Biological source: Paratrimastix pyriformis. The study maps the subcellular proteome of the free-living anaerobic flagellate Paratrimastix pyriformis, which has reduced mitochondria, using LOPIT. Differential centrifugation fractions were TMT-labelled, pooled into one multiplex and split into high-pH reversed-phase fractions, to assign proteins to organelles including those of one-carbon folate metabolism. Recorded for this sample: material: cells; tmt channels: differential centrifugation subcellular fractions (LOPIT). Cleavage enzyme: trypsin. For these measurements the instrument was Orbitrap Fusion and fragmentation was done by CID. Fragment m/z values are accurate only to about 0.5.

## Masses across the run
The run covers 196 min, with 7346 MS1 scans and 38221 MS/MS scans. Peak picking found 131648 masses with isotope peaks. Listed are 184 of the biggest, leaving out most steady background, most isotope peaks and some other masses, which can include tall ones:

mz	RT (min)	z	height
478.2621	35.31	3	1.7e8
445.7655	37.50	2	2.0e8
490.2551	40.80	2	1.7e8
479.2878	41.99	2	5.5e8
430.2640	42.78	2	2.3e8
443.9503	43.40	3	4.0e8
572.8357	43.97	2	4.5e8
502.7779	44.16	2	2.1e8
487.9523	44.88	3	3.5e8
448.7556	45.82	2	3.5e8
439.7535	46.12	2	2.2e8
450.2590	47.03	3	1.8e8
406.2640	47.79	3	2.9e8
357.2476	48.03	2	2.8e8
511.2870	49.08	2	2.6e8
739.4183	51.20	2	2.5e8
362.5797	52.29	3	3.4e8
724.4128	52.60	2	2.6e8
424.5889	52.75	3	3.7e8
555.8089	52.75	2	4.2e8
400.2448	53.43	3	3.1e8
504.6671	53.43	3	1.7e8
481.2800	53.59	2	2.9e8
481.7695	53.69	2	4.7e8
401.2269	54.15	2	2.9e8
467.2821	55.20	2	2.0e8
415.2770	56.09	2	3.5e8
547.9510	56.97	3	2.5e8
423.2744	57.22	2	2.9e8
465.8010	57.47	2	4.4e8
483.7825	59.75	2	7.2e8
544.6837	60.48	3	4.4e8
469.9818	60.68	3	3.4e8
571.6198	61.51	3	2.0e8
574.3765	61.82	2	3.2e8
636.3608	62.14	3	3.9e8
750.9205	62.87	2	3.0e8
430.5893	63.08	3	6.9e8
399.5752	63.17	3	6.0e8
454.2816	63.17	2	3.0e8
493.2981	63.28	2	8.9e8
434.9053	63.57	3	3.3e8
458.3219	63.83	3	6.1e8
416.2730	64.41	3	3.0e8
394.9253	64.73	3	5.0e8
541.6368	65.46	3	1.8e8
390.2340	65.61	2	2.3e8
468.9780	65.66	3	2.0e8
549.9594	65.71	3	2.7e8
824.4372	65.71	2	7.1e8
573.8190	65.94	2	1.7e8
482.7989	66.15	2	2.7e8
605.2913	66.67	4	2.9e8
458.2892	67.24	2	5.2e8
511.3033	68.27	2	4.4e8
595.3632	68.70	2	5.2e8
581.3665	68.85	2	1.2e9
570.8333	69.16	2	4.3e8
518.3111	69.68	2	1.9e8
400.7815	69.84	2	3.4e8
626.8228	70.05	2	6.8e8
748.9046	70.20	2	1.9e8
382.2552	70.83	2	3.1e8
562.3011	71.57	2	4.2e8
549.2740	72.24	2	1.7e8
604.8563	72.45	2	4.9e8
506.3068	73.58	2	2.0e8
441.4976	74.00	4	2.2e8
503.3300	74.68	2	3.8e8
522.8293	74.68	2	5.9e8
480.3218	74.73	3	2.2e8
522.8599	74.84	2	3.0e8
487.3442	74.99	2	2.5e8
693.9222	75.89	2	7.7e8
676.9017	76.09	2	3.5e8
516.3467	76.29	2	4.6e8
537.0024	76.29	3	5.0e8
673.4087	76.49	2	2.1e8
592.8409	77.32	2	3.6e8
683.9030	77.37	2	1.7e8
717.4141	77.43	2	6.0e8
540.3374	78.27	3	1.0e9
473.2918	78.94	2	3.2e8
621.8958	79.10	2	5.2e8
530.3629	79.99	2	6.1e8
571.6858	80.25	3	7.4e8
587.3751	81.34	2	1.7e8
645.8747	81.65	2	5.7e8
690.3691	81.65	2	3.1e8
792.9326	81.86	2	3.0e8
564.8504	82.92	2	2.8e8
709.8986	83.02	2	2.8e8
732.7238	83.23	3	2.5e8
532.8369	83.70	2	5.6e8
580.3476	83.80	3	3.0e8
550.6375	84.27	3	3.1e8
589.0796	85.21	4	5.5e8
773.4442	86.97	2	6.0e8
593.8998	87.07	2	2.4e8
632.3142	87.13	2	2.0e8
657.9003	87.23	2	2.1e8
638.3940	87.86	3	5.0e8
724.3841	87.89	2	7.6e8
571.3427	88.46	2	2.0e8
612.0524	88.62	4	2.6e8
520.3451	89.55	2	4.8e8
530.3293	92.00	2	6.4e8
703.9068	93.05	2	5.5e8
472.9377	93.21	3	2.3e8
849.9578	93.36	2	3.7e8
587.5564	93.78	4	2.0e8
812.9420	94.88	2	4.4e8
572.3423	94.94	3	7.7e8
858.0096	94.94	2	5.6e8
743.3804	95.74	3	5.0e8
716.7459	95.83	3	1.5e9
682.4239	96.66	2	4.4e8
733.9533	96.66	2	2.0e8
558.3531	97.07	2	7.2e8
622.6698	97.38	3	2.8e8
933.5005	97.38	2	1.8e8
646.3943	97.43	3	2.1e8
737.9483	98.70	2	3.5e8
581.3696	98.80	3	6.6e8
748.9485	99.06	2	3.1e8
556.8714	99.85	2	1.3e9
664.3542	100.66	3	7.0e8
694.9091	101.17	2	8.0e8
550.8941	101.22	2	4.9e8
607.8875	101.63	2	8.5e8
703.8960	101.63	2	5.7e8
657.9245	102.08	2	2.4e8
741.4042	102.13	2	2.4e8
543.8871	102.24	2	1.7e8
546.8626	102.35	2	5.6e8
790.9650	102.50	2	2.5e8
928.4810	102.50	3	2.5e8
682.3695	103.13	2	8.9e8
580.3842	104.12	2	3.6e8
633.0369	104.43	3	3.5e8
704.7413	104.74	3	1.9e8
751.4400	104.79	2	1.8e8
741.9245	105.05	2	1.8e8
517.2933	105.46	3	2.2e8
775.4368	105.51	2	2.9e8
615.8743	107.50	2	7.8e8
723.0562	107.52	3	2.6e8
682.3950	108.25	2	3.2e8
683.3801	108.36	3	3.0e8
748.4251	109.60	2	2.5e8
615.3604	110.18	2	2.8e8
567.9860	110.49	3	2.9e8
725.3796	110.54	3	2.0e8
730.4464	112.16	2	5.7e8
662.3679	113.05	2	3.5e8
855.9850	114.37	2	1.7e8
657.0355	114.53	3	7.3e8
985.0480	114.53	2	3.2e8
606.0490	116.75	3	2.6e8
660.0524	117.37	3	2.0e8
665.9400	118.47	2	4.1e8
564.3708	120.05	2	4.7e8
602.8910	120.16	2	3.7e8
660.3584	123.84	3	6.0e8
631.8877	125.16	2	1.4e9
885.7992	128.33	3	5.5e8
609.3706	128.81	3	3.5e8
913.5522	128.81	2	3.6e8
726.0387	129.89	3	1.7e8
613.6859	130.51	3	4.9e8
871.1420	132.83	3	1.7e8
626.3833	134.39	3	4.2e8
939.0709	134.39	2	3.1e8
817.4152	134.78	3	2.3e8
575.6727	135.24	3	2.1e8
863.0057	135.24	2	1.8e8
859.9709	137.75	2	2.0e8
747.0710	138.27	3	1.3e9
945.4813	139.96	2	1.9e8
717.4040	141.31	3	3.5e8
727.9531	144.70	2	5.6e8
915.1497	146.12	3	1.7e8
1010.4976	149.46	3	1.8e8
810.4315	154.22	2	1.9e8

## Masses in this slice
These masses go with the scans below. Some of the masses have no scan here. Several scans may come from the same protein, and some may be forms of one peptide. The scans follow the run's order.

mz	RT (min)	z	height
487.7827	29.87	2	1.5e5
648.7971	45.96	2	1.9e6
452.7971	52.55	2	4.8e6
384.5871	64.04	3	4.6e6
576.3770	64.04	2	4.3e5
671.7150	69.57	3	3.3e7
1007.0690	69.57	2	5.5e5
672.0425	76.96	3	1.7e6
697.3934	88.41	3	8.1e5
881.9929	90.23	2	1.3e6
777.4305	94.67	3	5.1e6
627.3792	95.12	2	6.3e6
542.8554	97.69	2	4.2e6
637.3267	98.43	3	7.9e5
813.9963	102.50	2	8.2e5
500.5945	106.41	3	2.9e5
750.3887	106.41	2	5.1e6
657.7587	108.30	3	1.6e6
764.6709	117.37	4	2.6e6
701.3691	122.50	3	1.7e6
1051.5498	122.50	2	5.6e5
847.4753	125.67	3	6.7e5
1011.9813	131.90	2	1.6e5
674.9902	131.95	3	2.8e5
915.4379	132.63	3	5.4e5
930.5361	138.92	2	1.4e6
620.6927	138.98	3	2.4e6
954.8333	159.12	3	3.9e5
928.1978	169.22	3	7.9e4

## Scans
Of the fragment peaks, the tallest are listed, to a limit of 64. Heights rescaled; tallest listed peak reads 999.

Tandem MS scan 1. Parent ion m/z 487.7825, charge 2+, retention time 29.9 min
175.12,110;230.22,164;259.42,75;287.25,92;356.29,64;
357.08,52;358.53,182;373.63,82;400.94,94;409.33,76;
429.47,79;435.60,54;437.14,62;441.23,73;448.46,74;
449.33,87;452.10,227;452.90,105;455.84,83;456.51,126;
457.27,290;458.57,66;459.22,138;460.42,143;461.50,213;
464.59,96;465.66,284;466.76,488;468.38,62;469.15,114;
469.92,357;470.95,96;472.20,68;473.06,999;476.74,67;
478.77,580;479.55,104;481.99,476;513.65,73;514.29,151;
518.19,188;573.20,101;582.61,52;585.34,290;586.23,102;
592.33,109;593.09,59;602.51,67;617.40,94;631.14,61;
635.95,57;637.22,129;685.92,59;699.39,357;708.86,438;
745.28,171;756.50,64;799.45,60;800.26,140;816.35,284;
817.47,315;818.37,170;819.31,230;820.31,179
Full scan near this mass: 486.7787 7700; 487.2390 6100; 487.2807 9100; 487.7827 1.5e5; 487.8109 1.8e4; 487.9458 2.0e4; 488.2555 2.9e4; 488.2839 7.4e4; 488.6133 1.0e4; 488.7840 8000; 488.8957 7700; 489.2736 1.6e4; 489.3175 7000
Ion assignments:
175.12	y1
457.27	b2
478.77	p-18(2+)
514.29	b3
518.19	y5
585.34	b4
586.23	b4 iso1
617.40	y6
Candidate sequences:
#1 [+229.1629]-QVGATNR: almost certain

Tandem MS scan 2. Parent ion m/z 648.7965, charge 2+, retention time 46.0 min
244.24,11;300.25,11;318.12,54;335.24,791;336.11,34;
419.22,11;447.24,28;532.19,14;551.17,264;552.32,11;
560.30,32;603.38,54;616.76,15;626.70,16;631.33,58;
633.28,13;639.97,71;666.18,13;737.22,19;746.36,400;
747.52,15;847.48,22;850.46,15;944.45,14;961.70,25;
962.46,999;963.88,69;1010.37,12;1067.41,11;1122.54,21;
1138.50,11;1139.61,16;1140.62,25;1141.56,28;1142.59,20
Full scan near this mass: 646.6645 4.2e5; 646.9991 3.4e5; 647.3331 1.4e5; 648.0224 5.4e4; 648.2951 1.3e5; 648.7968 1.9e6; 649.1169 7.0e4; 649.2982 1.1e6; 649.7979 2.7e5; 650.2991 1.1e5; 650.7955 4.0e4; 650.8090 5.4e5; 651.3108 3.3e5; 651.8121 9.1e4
Ion assignments:
318.12	y2-17
335.24	y2
419.22	a2
447.24	b2
551.17	y4
552.32	y4 iso1
560.30	b3
603.38	a4
631.33	b4
639.97	p-18(2+)
746.36	b5
747.52	b5 iso1
847.48	b6
944.45	b7-18
962.46	b7
1122.54	b8
Candidate sequences:
#1 [+229.1629]-GC[+57.0215]LADTDC[+57.0215]R: almost certain

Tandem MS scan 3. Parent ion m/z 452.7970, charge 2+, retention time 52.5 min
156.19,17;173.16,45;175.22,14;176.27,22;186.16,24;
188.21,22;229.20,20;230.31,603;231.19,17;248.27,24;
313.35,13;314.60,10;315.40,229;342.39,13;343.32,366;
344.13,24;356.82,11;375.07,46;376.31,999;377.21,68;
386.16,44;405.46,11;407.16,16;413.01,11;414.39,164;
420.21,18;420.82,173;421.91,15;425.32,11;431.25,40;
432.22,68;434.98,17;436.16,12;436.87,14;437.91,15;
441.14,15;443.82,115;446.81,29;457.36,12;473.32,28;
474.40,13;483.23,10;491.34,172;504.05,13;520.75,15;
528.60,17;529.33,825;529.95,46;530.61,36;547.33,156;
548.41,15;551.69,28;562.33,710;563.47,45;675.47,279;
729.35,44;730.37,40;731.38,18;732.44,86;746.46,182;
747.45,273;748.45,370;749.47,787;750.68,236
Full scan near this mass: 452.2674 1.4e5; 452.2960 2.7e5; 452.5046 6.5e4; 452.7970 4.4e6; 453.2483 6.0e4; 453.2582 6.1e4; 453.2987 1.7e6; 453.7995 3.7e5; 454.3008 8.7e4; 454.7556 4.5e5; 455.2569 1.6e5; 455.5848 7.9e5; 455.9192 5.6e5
Ion assignments: -
Candidate sequences: not identified

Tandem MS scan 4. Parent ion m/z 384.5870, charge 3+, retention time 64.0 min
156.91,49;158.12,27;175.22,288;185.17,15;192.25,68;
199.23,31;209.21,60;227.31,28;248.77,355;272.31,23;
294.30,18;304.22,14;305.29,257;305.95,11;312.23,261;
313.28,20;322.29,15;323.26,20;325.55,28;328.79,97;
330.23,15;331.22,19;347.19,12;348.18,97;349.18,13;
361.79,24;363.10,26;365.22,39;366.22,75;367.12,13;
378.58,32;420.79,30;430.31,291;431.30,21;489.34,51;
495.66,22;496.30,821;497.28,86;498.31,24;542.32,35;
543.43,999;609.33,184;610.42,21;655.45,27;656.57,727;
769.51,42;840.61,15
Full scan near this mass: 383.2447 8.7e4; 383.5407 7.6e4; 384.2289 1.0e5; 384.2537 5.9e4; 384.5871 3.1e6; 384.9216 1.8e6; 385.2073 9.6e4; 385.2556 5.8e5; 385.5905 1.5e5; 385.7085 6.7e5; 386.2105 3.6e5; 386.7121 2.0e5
Ion assignments:
175.22	y1
192.25	y3(2+)
248.77	y4(2+)
305.29	y5(2+)
312.23	y2
328.79	b4(2+)
331.22	b1
361.79	y6(2+)
365.22	y3-18
366.22	y3-17
367.12	y3-17 iso1
420.79	b6(2+)
430.31	b2
431.30	b2 iso1
489.34	b7(2+)
496.30	y4
497.28	y4 iso1
543.43	b3
609.33	y5
610.42	y5 iso1
656.57	b4
769.51	b5
840.61	b6
Candidate sequences:
#1 [+229.1629]-TVIIIAHR: almost certain

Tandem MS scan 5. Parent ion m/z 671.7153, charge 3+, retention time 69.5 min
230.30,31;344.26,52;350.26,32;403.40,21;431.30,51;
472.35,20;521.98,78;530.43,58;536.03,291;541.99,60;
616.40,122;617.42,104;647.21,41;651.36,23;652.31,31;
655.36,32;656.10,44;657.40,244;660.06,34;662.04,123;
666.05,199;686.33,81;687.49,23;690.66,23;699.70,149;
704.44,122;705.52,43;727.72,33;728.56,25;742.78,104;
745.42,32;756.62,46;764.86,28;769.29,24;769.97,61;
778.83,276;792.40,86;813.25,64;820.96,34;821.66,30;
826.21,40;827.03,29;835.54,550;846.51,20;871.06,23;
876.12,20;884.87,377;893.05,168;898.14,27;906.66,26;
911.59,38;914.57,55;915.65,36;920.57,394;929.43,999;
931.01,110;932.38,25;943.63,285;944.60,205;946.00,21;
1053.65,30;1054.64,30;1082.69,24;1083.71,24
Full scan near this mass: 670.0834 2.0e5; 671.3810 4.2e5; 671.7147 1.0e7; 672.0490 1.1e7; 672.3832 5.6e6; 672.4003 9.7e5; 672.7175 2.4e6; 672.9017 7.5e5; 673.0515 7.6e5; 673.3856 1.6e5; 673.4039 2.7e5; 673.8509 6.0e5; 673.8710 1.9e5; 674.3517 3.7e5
Ion assignments:
344.26	b1
403.40	a2
431.30	b2
530.43	b3
536.03	b8(2+)
616.40	y6
655.36	y12(2+)
666.05	p-18(3+)
686.33	b5-18
699.70	b11(2+)
704.44	b5
705.52	b5 iso1
742.78	y14(2+)
745.42	y7
778.83	b13(2+)
792.40	y15(2+)
846.51	y8
884.87	b15(2+)
914.57	b7
915.65	b7 iso1
943.63	y9
944.60	y9 iso1
1053.65	b8-17
1082.69	y10-17
Candidate sequences:
#1 [+229.1629]-NSVSSPIRPTEGTIVAR: almost certain

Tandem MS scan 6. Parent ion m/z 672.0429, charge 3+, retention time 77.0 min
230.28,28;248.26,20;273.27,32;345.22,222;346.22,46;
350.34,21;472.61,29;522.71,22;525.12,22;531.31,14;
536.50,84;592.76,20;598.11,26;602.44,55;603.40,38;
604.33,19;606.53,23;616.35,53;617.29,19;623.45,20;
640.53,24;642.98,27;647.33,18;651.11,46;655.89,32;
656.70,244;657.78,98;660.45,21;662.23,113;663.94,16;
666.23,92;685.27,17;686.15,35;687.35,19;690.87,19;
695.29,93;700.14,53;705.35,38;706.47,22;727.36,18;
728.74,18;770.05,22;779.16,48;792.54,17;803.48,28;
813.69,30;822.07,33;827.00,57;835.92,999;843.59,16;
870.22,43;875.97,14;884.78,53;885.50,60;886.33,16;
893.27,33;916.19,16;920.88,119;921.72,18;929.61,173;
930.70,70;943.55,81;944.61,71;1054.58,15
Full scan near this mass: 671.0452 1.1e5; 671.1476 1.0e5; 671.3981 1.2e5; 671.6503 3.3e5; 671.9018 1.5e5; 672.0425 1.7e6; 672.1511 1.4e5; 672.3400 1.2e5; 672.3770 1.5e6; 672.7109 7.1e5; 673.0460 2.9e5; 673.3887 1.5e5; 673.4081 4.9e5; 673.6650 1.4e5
Compared with scan 5, the neutral mass is about 0.98 Da heavier. Shared peaks include that scan's b8(2+), y6 and y9.
Ion assignments:
345.22	y3 or b1
531.31	b3
536.50	b8(2+)
616.35	y6
617.29	y6 iso1
666.23	p-18(3+)
705.35	b5
706.47	b5 iso1
835.92	y16(2+) or b14(2+)
920.88	b16(2+)
943.55	y9
Candidate sequences:
#1 [+229.1629]-N[+0.9840]SVSSPIRPTEGTIVAR: more likely than not

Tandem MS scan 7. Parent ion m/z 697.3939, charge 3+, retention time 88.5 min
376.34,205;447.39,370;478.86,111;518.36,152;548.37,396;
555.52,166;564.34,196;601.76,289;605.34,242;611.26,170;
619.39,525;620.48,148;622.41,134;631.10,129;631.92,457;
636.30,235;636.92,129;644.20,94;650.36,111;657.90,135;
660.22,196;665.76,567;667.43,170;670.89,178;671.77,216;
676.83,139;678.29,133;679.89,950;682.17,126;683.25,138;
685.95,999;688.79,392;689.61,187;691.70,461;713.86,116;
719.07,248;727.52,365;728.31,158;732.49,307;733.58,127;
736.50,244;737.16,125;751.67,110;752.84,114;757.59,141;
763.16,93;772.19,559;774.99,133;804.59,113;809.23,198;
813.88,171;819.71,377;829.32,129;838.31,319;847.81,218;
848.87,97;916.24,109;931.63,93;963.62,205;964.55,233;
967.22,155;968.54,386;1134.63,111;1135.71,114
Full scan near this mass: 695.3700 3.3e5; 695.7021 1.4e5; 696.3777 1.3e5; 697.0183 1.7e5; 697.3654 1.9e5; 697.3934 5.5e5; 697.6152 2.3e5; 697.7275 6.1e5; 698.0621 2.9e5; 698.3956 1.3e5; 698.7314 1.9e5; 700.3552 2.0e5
Ion assignments:
376.34	y1
447.39	y2
478.86	y7(2+)
548.37	y3
564.34	y9(2+)
619.39	y4
620.48	y4 iso1
636.30	b10(2+)
650.36	y11(2+)
679.89	b11(2+)
691.70	p-18(3+)
727.52	b12-18(2+)
732.49	y5
733.58	y5 iso1
736.50	b12(2+)
763.16	b13-18(2+)
772.19	b13(2+)
819.71	y6
963.62	b7
1134.63	b9
Candidate sequences:
#1 [+229.1629]-LTYAIGDGNHSLATAK[+229.1629]: almost certain

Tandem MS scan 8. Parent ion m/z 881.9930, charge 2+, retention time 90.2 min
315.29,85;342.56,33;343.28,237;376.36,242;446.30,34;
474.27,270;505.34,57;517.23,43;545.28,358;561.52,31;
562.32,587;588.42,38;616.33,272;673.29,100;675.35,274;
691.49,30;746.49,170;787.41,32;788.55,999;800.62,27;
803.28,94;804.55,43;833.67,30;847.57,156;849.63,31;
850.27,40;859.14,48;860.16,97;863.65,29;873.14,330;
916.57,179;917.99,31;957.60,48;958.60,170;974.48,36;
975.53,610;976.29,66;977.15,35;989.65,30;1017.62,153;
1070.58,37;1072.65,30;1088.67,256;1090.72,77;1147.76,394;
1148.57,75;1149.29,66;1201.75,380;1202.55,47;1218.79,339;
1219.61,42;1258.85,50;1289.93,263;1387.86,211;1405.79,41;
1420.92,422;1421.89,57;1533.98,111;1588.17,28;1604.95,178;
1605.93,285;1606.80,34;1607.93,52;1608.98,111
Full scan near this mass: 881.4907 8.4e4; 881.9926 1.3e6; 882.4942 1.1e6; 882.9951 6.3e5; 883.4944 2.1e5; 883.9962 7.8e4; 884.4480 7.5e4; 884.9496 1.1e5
Ion assignments:
315.29	a1
343.28	b1
376.36	y1
446.30	a2
474.27	b2
505.34	y2
517.23	a3
545.28	b3
562.32	y3
588.42	a4
616.33	b4
673.29	b5
675.35	y4
746.49	y5
788.55	b6
847.57	y6
873.14	p-18(2+)
916.57	b7
957.60	y7-18
958.60	y7-17
975.53	y7
989.65	a8
1017.62	b8
1070.58	b9-18
1072.65	y8-18
1088.67	b9
1090.72	y8
1147.76	y9
1148.57	y9 iso1
1201.75	b10
1218.79	y10
1219.61	y10 iso1
1258.85	b11
1289.93	y11
1387.86	b12
1420.92	y12
1421.89	y12 iso1
Candidate sequences:
#1 [+229.1629]-IMAAGDQTALGEK[+229.1629]: about even
#2 [+229.1629]-IMAAGDQTAIGEK[+229.1629]: about even
These differ only by I and L, which have the same mass.

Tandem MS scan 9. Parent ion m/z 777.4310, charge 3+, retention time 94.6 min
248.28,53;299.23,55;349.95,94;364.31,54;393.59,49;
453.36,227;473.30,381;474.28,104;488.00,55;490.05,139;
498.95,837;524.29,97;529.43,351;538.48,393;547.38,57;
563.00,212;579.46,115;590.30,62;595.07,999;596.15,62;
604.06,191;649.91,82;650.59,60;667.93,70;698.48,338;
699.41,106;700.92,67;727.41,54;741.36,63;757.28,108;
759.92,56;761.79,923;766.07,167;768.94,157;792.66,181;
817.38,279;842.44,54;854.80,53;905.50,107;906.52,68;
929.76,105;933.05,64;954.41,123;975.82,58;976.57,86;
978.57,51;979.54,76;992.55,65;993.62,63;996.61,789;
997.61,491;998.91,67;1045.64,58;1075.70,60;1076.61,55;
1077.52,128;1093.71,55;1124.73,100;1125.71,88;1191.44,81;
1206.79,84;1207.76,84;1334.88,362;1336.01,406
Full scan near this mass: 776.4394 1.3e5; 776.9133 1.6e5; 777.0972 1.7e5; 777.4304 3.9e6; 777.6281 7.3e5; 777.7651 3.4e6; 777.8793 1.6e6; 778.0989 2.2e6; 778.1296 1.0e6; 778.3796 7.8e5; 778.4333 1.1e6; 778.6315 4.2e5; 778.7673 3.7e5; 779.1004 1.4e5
Ion assignments:
349.95	y4(2+)
453.36	b6(2+)
473.30	y2
474.28	y2 iso1
498.95	y7(2+)
538.48	b8-18(2+)
547.38	b8(2+)
563.00	y8(2+)
595.07	b9-18(2+)
604.06	b9(2+)
667.93	b10(2+)
698.48	y4
699.41	y4 iso1
817.38	b13(2+)
905.50	b6
906.52	b6 iso1
929.76	b15(2+)
979.54	y7-17
992.55	b7
996.61	y7
997.61	y7 iso1
1075.70	b8-18
1093.71	b8
1124.73	y8
1125.71	y8 iso1
1206.79	b9
1334.88	b10
Candidate sequences:
#1 [+229.1629]-AYEAQLSTLQPNSPQPK[+229.1629]: almost certain

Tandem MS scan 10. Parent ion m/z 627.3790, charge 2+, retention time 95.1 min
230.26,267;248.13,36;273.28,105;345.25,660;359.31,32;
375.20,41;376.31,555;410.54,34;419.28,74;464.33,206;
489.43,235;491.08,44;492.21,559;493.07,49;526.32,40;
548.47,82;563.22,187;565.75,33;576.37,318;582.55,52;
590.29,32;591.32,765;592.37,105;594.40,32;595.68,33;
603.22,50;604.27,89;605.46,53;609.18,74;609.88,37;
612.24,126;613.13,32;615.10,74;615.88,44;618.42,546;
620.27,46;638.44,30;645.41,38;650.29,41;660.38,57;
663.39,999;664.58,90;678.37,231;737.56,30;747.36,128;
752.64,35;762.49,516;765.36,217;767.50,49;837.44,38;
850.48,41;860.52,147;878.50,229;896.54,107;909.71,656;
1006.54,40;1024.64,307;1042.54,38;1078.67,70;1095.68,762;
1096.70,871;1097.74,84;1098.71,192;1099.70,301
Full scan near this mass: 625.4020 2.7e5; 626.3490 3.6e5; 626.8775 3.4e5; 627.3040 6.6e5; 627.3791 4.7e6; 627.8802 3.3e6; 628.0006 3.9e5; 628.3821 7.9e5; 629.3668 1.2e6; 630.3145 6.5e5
Ion assignments:
345.25	b1
359.31	y1-17
376.31	y1
464.33	a2
489.43	y2
492.21	b2
493.07	b2 iso1
563.22	a3
576.37	y3
591.32	b3
592.37	b3 iso1
618.42	p-18(2+)
645.41	y4-18
660.38	b4-18
663.39	y4
664.58	y4 iso1
678.37	b4
747.36	b5-18
762.49	y5
765.36	b5
850.48	a6
860.52	b6-18
878.50	b6
909.71	y6
Candidate sequences:
#1 [+229.1629]-DFVSSLK[+229.1629]: almost certain

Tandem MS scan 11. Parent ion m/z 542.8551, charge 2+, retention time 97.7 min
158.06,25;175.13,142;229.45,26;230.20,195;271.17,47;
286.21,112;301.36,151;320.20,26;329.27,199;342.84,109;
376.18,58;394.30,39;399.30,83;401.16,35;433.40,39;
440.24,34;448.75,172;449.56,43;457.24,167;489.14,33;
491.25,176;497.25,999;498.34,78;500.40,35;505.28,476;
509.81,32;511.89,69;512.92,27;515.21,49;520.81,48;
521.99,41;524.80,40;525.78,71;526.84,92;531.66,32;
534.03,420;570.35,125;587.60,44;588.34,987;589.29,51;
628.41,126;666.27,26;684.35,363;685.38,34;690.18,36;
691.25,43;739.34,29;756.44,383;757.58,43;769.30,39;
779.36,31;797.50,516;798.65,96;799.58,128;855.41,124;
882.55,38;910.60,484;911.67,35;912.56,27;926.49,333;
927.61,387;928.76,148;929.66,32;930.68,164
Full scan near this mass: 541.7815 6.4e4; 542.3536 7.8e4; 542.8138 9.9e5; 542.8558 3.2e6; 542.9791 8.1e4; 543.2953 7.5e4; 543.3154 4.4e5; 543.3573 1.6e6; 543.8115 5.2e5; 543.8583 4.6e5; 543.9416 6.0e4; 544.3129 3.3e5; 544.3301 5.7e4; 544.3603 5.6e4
Ion assignments:
158.06	y1-17
175.13	y1
271.17	y2-17
301.36	a1
329.27	b1
401.16	y3
440.24	b2-17
457.24	b2
534.03	p-18(2+)
570.35	b3
628.41	y5
684.35	b4
685.38	b4 iso1
739.34	y6-17
756.44	y6
757.58	y6 iso1
797.50	b5
798.65	b5 iso1
882.55	a6
910.60	b6
911.67	b6 iso1
Candidate sequences:
#1 [+229.1629]-VQLNLLR: almost certain

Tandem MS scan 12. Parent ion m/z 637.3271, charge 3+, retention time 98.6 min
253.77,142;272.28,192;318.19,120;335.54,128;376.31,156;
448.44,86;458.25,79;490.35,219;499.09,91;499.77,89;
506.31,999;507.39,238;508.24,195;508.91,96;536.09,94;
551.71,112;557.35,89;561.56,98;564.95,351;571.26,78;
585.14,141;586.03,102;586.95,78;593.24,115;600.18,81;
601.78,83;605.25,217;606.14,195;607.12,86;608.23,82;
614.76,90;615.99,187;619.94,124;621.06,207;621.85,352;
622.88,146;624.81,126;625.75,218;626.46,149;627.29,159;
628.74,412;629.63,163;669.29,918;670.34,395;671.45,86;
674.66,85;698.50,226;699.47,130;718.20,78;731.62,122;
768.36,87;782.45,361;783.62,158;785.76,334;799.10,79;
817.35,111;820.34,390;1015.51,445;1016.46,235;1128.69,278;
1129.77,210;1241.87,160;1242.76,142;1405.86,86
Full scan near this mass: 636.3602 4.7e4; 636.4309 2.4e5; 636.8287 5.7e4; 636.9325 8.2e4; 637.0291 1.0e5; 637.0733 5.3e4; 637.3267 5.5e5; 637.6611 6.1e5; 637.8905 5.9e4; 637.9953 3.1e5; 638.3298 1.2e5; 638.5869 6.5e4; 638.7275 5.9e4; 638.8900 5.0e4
Ion assignments:
253.77	y4(2+)
272.28	y2
335.54	y5(2+)
376.31	y9(3+)
448.44	y7(2+)
506.31	y4
507.39	y4 iso1
564.95	b8(2+)
627.29	b3
669.29	y5
670.34	y5 iso1
698.50	b4
699.47	b4 iso1
782.45	y6
783.62	y6 iso1
785.76	b5
820.34	b12(2+)
1015.51	b7
1016.46	b7 iso1
1128.69	b8
1129.77	b8 iso1
1241.87	b9
1242.76	b9 iso1
Candidate sequences:
#1 [+229.1629]-SYFASDDLIYPHPR: almost certain

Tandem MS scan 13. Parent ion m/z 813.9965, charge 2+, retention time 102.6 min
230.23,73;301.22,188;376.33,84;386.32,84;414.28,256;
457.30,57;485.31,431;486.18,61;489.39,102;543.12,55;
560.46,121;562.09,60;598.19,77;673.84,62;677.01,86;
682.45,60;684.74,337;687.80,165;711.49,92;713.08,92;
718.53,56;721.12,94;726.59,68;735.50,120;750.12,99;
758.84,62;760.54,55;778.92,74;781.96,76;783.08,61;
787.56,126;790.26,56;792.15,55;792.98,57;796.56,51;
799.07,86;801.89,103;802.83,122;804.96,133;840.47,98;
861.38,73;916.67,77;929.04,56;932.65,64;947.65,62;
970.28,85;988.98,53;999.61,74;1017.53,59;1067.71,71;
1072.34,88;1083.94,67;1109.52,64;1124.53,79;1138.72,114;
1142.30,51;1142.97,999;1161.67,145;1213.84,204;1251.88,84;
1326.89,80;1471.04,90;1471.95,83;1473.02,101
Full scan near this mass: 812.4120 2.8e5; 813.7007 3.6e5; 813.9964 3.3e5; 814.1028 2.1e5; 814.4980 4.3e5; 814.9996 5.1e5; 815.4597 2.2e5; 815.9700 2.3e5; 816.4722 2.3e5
Ion assignments:
301.22	b1
376.33	y1
386.32	a2
414.28	b2
457.30	a3
485.31	b3
486.18	b3 iso1
489.39	y2
560.46	y3
711.49	b5
787.56	y6
804.96	p-18(2+)
840.47	b6
916.67	y7
1067.71	b9
1138.72	b10
1213.84	y10
1251.88	b11
1326.89	y11
Candidate sequences:
#1 [+229.1629]-ALAPEEGGLALK[+229.1629]: almost certain

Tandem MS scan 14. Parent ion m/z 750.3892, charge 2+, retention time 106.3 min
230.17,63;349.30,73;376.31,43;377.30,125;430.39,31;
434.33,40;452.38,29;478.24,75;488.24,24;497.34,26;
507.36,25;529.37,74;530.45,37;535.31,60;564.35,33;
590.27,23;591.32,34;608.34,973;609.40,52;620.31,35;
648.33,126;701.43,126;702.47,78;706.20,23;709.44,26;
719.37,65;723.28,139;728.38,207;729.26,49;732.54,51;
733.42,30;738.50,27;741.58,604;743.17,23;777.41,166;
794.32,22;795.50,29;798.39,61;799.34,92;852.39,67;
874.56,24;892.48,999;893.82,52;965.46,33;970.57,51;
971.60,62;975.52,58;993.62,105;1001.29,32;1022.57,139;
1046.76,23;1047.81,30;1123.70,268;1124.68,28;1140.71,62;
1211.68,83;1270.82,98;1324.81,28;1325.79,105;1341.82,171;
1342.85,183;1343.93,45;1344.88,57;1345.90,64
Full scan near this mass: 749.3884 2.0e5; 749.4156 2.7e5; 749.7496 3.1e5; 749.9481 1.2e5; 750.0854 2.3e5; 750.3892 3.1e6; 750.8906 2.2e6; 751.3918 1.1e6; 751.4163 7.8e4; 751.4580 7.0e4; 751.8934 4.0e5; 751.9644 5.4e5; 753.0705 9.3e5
Ion assignments:
349.30	a1
377.30	b1
478.24	b2
535.31	b3
590.27	y5-18
591.32	y5-17
608.34	y5
609.40	y5 iso1
620.31	a4
648.33	b4
723.28	y6
741.58	p-18(2+)
777.41	b5
852.39	y7
874.56	b6-18
892.48	b6
975.52	b7-18
993.62	b7
1022.57	y9
1123.70	y10
1124.68	y10 iso1
1140.71	b8
1211.68	b9
1325.79	b10
Candidate sequences:
#1 [+229.1629]-FTGLEDTFANR: almost certain

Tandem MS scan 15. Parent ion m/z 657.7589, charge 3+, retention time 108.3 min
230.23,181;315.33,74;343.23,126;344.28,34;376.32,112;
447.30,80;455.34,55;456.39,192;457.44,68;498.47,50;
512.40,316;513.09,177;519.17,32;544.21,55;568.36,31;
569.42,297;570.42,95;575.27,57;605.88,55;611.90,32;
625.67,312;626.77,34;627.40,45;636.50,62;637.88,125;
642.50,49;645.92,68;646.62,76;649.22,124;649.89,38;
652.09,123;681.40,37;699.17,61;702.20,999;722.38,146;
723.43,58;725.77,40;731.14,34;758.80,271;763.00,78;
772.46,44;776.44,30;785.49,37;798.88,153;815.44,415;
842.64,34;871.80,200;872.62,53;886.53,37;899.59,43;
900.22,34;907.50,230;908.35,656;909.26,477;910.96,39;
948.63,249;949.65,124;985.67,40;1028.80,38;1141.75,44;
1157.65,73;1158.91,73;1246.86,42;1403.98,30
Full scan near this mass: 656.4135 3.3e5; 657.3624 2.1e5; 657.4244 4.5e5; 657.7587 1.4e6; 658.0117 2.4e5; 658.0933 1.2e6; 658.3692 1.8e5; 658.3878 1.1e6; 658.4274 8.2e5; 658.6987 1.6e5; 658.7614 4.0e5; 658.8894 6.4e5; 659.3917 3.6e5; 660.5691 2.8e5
Ion assignments:
315.33	a1
343.23	b1
376.32	y1
447.30	y2
456.39	b2
457.44	b2 iso1
512.40	b5(2+)
569.42	b3
570.42	b3 iso1
575.27	y3
625.67	b7(2+)
652.09	p-18(3+)
699.17	b8(2+)
702.20	y8(2+)
722.38	y4
723.43	y4 iso1
758.80	y9(2+)
763.00	b9(2+)
798.88	b10(2+)
815.44	y10(2+)
948.63	y6
949.65	y6 iso1
Candidate sequences:
#1 [+229.1629]-ILLPK[+229.1629]PEFQAK[+229.1629]: almost certain

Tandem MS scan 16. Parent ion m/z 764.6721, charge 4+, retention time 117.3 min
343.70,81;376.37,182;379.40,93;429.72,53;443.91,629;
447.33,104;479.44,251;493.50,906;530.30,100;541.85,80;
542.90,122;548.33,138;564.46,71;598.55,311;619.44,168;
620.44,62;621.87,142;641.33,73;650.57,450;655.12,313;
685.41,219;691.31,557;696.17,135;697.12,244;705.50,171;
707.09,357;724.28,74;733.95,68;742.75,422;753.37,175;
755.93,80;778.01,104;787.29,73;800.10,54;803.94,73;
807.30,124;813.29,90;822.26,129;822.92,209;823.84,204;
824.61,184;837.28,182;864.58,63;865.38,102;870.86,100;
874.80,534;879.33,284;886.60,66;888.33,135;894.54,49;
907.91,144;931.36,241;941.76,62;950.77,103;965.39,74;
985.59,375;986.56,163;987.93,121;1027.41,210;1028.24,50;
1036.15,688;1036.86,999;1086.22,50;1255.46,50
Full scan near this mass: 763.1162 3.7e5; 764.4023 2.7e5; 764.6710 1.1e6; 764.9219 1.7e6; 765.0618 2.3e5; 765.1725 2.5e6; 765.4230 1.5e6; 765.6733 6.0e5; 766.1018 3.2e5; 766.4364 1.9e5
Compared with scan 7, the neutral mass is about 965.50 Da heavier. Recurring here: that scan's y1, y2, y3, y4, y9(2+) and y11(2+).
Ion assignments:
343.70	b4(2+)
376.37	y1
379.40	b5(2+)
443.91	b6(2+)
447.33	y2
493.50	b7(2+)
530.30	b2
541.85	b8(2+)
548.33	y3
564.46	y9(2+)
598.55	b9(2+)
619.44	y4
620.44	y4 iso1
621.87	y10(2+)
650.57	y11(2+)
655.12	b10(2+)
691.31	y18(3+)
705.50	b11(2+)
707.09	y12(2+)
724.28	y19(3+)
742.75	y13(2+)
778.01	b12-18(2+)
787.29	b12(2+)
813.29	b21(3+) or b13-18(2+)
822.92	b13(2+)
874.80	y15(2+)
879.33	b14(2+)
886.60	b6
907.91	b15(2+)
931.36	y16(2+)
965.39	b16(2+)
985.59	b7
986.56	b7 iso1
987.93	y17(2+)
1036.15	y18(2+)
Candidate sequences:
#1 [+229.1629]-YHVGAEVPLLTYAIGDGNHSLATAK[+229.1629]: almost certain

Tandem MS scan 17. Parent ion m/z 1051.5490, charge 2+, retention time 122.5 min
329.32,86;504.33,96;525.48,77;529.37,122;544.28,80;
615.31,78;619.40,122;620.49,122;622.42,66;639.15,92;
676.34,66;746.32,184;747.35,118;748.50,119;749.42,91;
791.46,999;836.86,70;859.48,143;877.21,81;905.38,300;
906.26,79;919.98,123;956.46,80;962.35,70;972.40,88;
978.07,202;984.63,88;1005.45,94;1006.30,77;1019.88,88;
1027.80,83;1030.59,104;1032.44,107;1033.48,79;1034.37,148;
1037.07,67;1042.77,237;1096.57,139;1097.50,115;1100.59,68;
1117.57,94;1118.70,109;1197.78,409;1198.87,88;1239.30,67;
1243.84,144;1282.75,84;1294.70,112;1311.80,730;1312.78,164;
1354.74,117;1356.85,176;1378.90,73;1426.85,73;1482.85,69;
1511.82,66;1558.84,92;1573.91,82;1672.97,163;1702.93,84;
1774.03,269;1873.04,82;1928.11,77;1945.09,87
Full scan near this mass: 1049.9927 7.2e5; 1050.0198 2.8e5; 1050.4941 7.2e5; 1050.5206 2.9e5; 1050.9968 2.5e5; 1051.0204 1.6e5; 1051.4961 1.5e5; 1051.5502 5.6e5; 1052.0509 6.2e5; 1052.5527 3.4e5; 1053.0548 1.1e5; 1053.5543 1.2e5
Ion assignments:
329.32	b1
529.37	b3
544.28	y5
615.31	y6
676.34	b4
746.32	y7
791.46	b5
859.48	y8
905.38	b6
906.26	b6 iso1
972.40	y9
984.63	b7-18
1042.77	p-18(2+)
1100.59	y10
1197.78	y11
1198.87	y11 iso1
1243.84	b9
1294.70	y12-17
1311.80	y12
1312.78	y12 iso1
1356.85	b10
1426.85	y13
1558.84	b12
1573.91	y14
1672.97	b13
1702.93	y15
1774.03	y16
1928.11	b16
Candidate sequences:
#1 [+229.1629]-VAEFDNPQLLMANPASR: almost certain

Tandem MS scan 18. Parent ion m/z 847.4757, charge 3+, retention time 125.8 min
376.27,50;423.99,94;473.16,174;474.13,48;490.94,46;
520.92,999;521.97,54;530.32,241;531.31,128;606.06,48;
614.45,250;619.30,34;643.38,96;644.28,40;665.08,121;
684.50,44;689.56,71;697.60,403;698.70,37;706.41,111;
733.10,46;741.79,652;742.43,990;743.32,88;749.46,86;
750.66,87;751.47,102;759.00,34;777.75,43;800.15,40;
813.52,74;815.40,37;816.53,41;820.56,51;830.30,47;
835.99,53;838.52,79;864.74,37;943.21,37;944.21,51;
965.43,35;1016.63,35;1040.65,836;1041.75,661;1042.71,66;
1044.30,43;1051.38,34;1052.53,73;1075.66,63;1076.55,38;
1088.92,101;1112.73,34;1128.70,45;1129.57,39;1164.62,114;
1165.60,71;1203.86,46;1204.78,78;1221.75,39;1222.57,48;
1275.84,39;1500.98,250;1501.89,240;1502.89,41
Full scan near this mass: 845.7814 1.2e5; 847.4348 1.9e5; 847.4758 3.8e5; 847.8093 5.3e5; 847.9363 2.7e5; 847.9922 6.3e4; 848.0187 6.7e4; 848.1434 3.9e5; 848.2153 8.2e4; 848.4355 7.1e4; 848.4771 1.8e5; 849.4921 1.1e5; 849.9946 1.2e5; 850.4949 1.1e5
Ion assignments:
423.99	y8(2+)
520.92	y10(2+)
614.45	b9(2+)
665.08	b10(2+)
689.56	b4
706.41	b11-18(2+)
741.79	b12-18(2+)
749.46	y7
820.56	y16(2+)
1040.65	y10
1041.75	y10 iso1
1128.70	b8
1129.57	b8 iso1
1500.98	b12
1501.89	b12 iso1
Candidate sequences:
#1 [+229.1629]-FAQLPDVQVTTAPPPPPPSPVR: about even

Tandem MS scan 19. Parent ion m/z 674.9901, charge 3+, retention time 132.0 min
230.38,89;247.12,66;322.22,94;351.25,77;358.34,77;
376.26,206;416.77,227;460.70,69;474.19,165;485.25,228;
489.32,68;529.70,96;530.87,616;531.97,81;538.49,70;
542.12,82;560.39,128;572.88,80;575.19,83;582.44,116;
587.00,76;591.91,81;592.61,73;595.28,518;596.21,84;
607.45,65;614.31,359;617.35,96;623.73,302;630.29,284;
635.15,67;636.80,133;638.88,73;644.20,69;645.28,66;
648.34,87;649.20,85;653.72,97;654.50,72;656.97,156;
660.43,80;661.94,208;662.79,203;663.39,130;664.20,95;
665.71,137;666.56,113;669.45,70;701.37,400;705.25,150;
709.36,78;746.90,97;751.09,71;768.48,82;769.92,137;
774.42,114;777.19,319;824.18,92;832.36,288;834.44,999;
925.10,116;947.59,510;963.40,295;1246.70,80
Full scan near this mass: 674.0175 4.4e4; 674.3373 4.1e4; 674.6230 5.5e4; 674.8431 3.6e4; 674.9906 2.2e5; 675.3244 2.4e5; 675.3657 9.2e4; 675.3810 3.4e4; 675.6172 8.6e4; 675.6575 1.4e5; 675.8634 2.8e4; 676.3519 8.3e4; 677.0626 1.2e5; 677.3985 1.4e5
Ion assignments:
322.22	y2
351.25	b5(2+)
474.19	b7(2+)
485.25	y3
530.87	b8(2+)
595.28	b9(2+)
614.31	y4
623.73	b10(2+)
630.29	b4
661.94	y10(2+)
701.37	b5
705.25	b11(2+)
746.90	y12(2+)
769.92	b12(2+)
777.19	y5
832.36	b6
834.44	y6
925.10	b14(2+)
947.59	b7
963.40	y7
1246.70	b10
Candidate sequences:
#1 [+229.1629]-GLMVAMDLEGYEYM[+15.9949]R: almost certain

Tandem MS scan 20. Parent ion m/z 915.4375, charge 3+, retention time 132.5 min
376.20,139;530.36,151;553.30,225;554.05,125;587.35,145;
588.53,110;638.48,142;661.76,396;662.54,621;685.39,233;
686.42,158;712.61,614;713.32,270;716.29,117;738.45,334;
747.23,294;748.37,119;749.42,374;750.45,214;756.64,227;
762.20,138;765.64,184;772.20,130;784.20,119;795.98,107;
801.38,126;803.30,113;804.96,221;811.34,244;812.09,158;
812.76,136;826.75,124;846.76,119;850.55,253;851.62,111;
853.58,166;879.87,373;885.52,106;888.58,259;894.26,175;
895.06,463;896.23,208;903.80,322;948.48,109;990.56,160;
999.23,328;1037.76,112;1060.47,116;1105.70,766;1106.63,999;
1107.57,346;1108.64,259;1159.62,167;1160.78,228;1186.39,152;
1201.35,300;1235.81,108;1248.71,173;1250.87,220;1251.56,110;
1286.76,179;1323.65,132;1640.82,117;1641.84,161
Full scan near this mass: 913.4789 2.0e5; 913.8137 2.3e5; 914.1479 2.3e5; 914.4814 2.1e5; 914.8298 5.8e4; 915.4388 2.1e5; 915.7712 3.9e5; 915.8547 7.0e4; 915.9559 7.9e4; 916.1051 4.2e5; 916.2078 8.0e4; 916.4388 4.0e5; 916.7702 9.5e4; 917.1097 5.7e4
Ion assignments:
530.36	y5
661.76	y11(2+)
685.39	b4
716.29	y6
738.45	b5-18
747.23	b11-18(2+)
756.64	b5
879.87	y7
888.58	a6
990.56	y8-18
1105.70	y9
1159.62	b8
Candidate sequences:
#1 [+229.1629]-WAVVAC[+57.0215]DQYTSEPEYWNAVAR: highly likely

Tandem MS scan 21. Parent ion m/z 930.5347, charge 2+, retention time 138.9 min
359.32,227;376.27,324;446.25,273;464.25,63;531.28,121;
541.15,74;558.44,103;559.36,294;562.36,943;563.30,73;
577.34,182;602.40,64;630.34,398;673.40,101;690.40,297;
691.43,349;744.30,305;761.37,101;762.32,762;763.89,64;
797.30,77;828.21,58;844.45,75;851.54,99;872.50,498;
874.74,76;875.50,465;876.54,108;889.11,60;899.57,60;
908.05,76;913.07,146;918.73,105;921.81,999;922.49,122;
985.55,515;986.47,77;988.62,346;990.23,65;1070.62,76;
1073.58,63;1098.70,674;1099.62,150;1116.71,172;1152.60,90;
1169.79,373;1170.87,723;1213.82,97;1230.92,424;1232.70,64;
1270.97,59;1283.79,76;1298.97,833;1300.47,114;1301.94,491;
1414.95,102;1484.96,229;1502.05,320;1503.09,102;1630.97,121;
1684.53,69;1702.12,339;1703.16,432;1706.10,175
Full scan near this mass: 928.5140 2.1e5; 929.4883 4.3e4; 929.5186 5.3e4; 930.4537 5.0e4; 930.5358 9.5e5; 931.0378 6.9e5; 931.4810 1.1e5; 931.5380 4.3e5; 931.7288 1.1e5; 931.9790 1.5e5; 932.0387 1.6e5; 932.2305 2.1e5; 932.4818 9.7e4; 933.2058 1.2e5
Ion assignments:
359.32	b1 or y1-17
376.27	y1
446.25	b2
531.28	a3
559.36	b3
562.36	y2
563.30	y2 iso1
602.40	a4
630.34	b4
673.40	y3-18
691.43	y3
744.30	b5
762.32	y4
844.45	a6
872.50	b6
875.50	y5
876.54	y5 iso1
921.81	p-18(2+)
985.55	b7
986.47	b7 iso1
988.62	y6
1070.62	a8
1098.70	b8
1116.71	y7
1152.60	b9-17
1169.79	b9
1230.92	y8
1283.79	y9-18
1301.94	y9
1414.95	y10
1484.96	b11
1502.05	y11
1503.09	y11 iso1
Candidate sequences:
#1 [+229.1629]-ESLANQLLAEWK[+229.1629]: almost certain

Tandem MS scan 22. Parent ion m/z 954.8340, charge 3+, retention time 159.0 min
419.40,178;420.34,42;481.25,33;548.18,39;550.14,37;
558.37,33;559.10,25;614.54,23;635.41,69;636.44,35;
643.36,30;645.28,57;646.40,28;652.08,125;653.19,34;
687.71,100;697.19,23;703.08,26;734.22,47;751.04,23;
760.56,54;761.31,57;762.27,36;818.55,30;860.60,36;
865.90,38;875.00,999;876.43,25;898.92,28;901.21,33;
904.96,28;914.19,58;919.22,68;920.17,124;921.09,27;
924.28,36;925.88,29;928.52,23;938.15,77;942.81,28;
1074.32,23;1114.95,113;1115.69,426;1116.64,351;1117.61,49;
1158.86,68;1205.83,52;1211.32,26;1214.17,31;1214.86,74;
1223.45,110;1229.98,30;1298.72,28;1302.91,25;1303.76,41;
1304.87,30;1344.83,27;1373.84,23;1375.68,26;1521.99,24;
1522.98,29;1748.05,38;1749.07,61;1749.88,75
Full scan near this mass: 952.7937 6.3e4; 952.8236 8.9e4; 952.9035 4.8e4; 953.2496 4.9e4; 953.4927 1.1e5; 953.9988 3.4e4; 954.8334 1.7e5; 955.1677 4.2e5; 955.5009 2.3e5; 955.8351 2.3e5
Ion assignments:
419.40	y3
420.34	y3 iso1
548.18	y4
558.37	y10(2+)
635.41	y5
636.44	y5 iso1
645.28	b4
646.40	b4 iso1
652.08	b10(2+)
687.71	b11(2+)
928.52	b7-18
1114.95	b19(2+)
1115.69	y10
1116.64	y10 iso1
1344.83	b23(2+)
1373.84	b11
1748.05	b14
Candidate sequences:
#1 [+229.1629]-GQMVGPFEQVAFNLPVGQVSEPFR: highly likely

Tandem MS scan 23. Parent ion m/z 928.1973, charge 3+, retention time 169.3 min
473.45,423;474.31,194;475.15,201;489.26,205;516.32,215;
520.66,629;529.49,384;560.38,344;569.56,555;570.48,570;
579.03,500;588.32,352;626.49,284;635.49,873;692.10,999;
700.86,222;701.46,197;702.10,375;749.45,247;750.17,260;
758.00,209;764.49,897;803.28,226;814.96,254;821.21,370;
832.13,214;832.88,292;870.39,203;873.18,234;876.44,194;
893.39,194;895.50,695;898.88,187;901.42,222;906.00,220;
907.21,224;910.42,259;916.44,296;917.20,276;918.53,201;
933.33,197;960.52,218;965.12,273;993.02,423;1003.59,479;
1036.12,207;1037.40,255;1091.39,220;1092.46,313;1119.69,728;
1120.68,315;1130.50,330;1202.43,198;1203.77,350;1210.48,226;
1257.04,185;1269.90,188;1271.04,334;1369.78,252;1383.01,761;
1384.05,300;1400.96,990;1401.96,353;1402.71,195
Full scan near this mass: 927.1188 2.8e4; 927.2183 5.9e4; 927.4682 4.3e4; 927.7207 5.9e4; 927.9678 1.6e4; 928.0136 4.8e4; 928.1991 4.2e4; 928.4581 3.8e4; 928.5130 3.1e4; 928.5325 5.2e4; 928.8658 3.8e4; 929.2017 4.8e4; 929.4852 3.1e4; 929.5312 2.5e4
Ion assignments:
560.38	y9(2+)
692.10	b11(2+)
700.86	y12(2+)
749.45	y6-17
832.88	b14(2+)
1119.69	y9
1120.68	y9 iso1
1269.90	b10
1383.01	b11
1384.05	b11 iso1
1400.96	y12
1401.96	y12 iso1
Candidate sequences:
#1 [+229.1629]-LSEVLANTVLLPALPQQYALM[+15.9949]PR: about even

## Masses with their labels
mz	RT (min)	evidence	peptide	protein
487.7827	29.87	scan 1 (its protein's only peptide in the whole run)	[+229.1629]-QVGATNR	Bardet-Biedl syndrome 7 protein (A0ABQ8UZR5) (rests on one peptide)
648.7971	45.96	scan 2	[+229.1629]-GC[+57.0215]LADTDC[+57.0215]R	Glutamate--cysteine ligase (A0ABQ8U3N8)
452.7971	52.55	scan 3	not assigned	-
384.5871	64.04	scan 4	[+229.1629]-TVIIIAHR	Multidrug resistance-associated protein (A0ABQ8UMA8)
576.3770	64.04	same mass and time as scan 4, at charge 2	[+229.1629]-TVIIIAHR	Multidrug resistance-associated protein (A0ABQ8UMA8)
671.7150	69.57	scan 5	[+229.1629]-NSVSSPIRPTEGTIVAR	Bifunctional protein FolD (A0ABQ8UHG2)
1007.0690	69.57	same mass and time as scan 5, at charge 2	[+229.1629]-NSVSSPIRPTEGTIVAR	Bifunctional protein FolD (A0ABQ8UHG2)
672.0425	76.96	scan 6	[+229.1629]-N[+0.9840]SVSSPIRPTEGTIVAR (uncertain)	Bifunctional protein FolD (A0ABQ8UHG2), if the peptide is right
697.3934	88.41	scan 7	[+229.1629]-LTYAIGDGNHSLATAK[+229.1629]	Bifunctional protein FolD (A0ABQ8UHG2)
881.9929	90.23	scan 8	[+229.1629]-IMAAGDQTALGEK[+229.1629] (I or L uncertain)	Multidrug resistance-associated protein (A0ABQ8UMA8)
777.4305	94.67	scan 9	[+229.1629]-AYEAQLSTLQPNSPQPK[+229.1629]	Multidrug resistance-associated protein (A0ABQ8UMA8)
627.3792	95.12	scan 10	[+229.1629]-DFVSSLK[+229.1629]	Multidrug resistance-associated protein (A0ABQ8UMA8)
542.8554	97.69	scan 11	[+229.1629]-VQLNLLR	Multidrug resistance-associated protein (A0ABQ8UMA8)
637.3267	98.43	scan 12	[+229.1629]-SYFASDDLIYPHPR	Glutamate--cysteine ligase (A0ABQ8U3N8)
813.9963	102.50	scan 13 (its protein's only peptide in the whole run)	[+229.1629]-ALAPEEGGLALK[+229.1629]	MYND-type domain-containing protein (A0ABQ8US87) (rests on one peptide)
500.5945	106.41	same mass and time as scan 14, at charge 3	[+229.1629]-FTGLEDTFANR	Multidrug resistance-associated protein (A0ABQ8UMA8)
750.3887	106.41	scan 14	[+229.1629]-FTGLEDTFANR	Multidrug resistance-associated protein (A0ABQ8UMA8)
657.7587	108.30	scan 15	[+229.1629]-ILLPK[+229.1629]PEFQAK[+229.1629]	Bifunctional protein FolD (A0ABQ8UHG2)
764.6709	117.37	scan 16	[+229.1629]-YHVGAEVPLLTYAIGDGNHSLATAK[+229.1629]	Bifunctional protein FolD (A0ABQ8UHG2)
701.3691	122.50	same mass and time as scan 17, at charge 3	[+229.1629]-VAEFDNPQLLMANPASR	Multidrug resistance-associated protein (A0ABQ8UMA8)
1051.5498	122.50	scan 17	[+229.1629]-VAEFDNPQLLMANPASR	Multidrug resistance-associated protein (A0ABQ8UMA8)
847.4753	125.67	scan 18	[+229.1629]-FAQLPDVQVTTAPPPPPPSPVR (uncertain)	Uncharacterized protein (A0ABQ8UFH6), if the peptide is right
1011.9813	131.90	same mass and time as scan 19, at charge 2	[+229.1629]-GLMVAMDLEGYEYM[+15.9949]R	Bifunctional protein FolD (A0ABQ8UHG2)
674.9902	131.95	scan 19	[+229.1629]-GLMVAMDLEGYEYM[+15.9949]R	Bifunctional protein FolD (A0ABQ8UHG2)
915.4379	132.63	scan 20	[+229.1629]-WAVVAC[+57.0215]DQYTSEPEYWNAVAR	Bifunctional protein FolD (A0ABQ8UHG2)
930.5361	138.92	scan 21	[+229.1629]-ESLANQLLAEWK[+229.1629]	Multidrug resistance-associated protein (A0ABQ8UMA8)
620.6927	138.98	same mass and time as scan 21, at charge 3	[+229.1629]-ESLANQLLAEWK[+229.1629]	Multidrug resistance-associated protein (A0ABQ8UMA8)
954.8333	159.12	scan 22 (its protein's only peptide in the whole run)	[+229.1629]-GQMVGPFEQVAFNLPVGQVSEPFR	Peptidyl-prolyl cis-trans isomerase (A0ABQ8V1C1) (rests on one peptide)
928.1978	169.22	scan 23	[+229.1629]-LSEVLANTVLLPALPQQYALM[+15.9949]PR (uncertain)	Uncharacterized protein (A0ABQ8UFH6), if the peptide is right

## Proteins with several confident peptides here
- Scans 2 and 12: 2 peptides of Glutamate--cysteine ligase (PAPYR_11496, A0ABQ8U3N8). These scans cover residues 195-208 and 308-316 of its 614 residues.
- Scans 4, 8, 9, 10, 11, 14, 17 and 21: 8 peptides of Multidrug resistance-associated protein (PAPYR_3321, A0ABQ8UMA8). These scans cover residues 145-161, 378-388, 534-545, 741-753, 1315-1321, 1364-1370, 1434-1441 and 1459-1475 of its 1503 residues.
- Scans 5, 7, 15, 16, 19 and 20: 6 peptides of Bifunctional protein FolD (PAPYR_7243, A0ABQ8UHG2). These scans cover residues 15-46, 110-124, 129-145 and 230-254 of its 457 residues. Scan 6 may belong here too.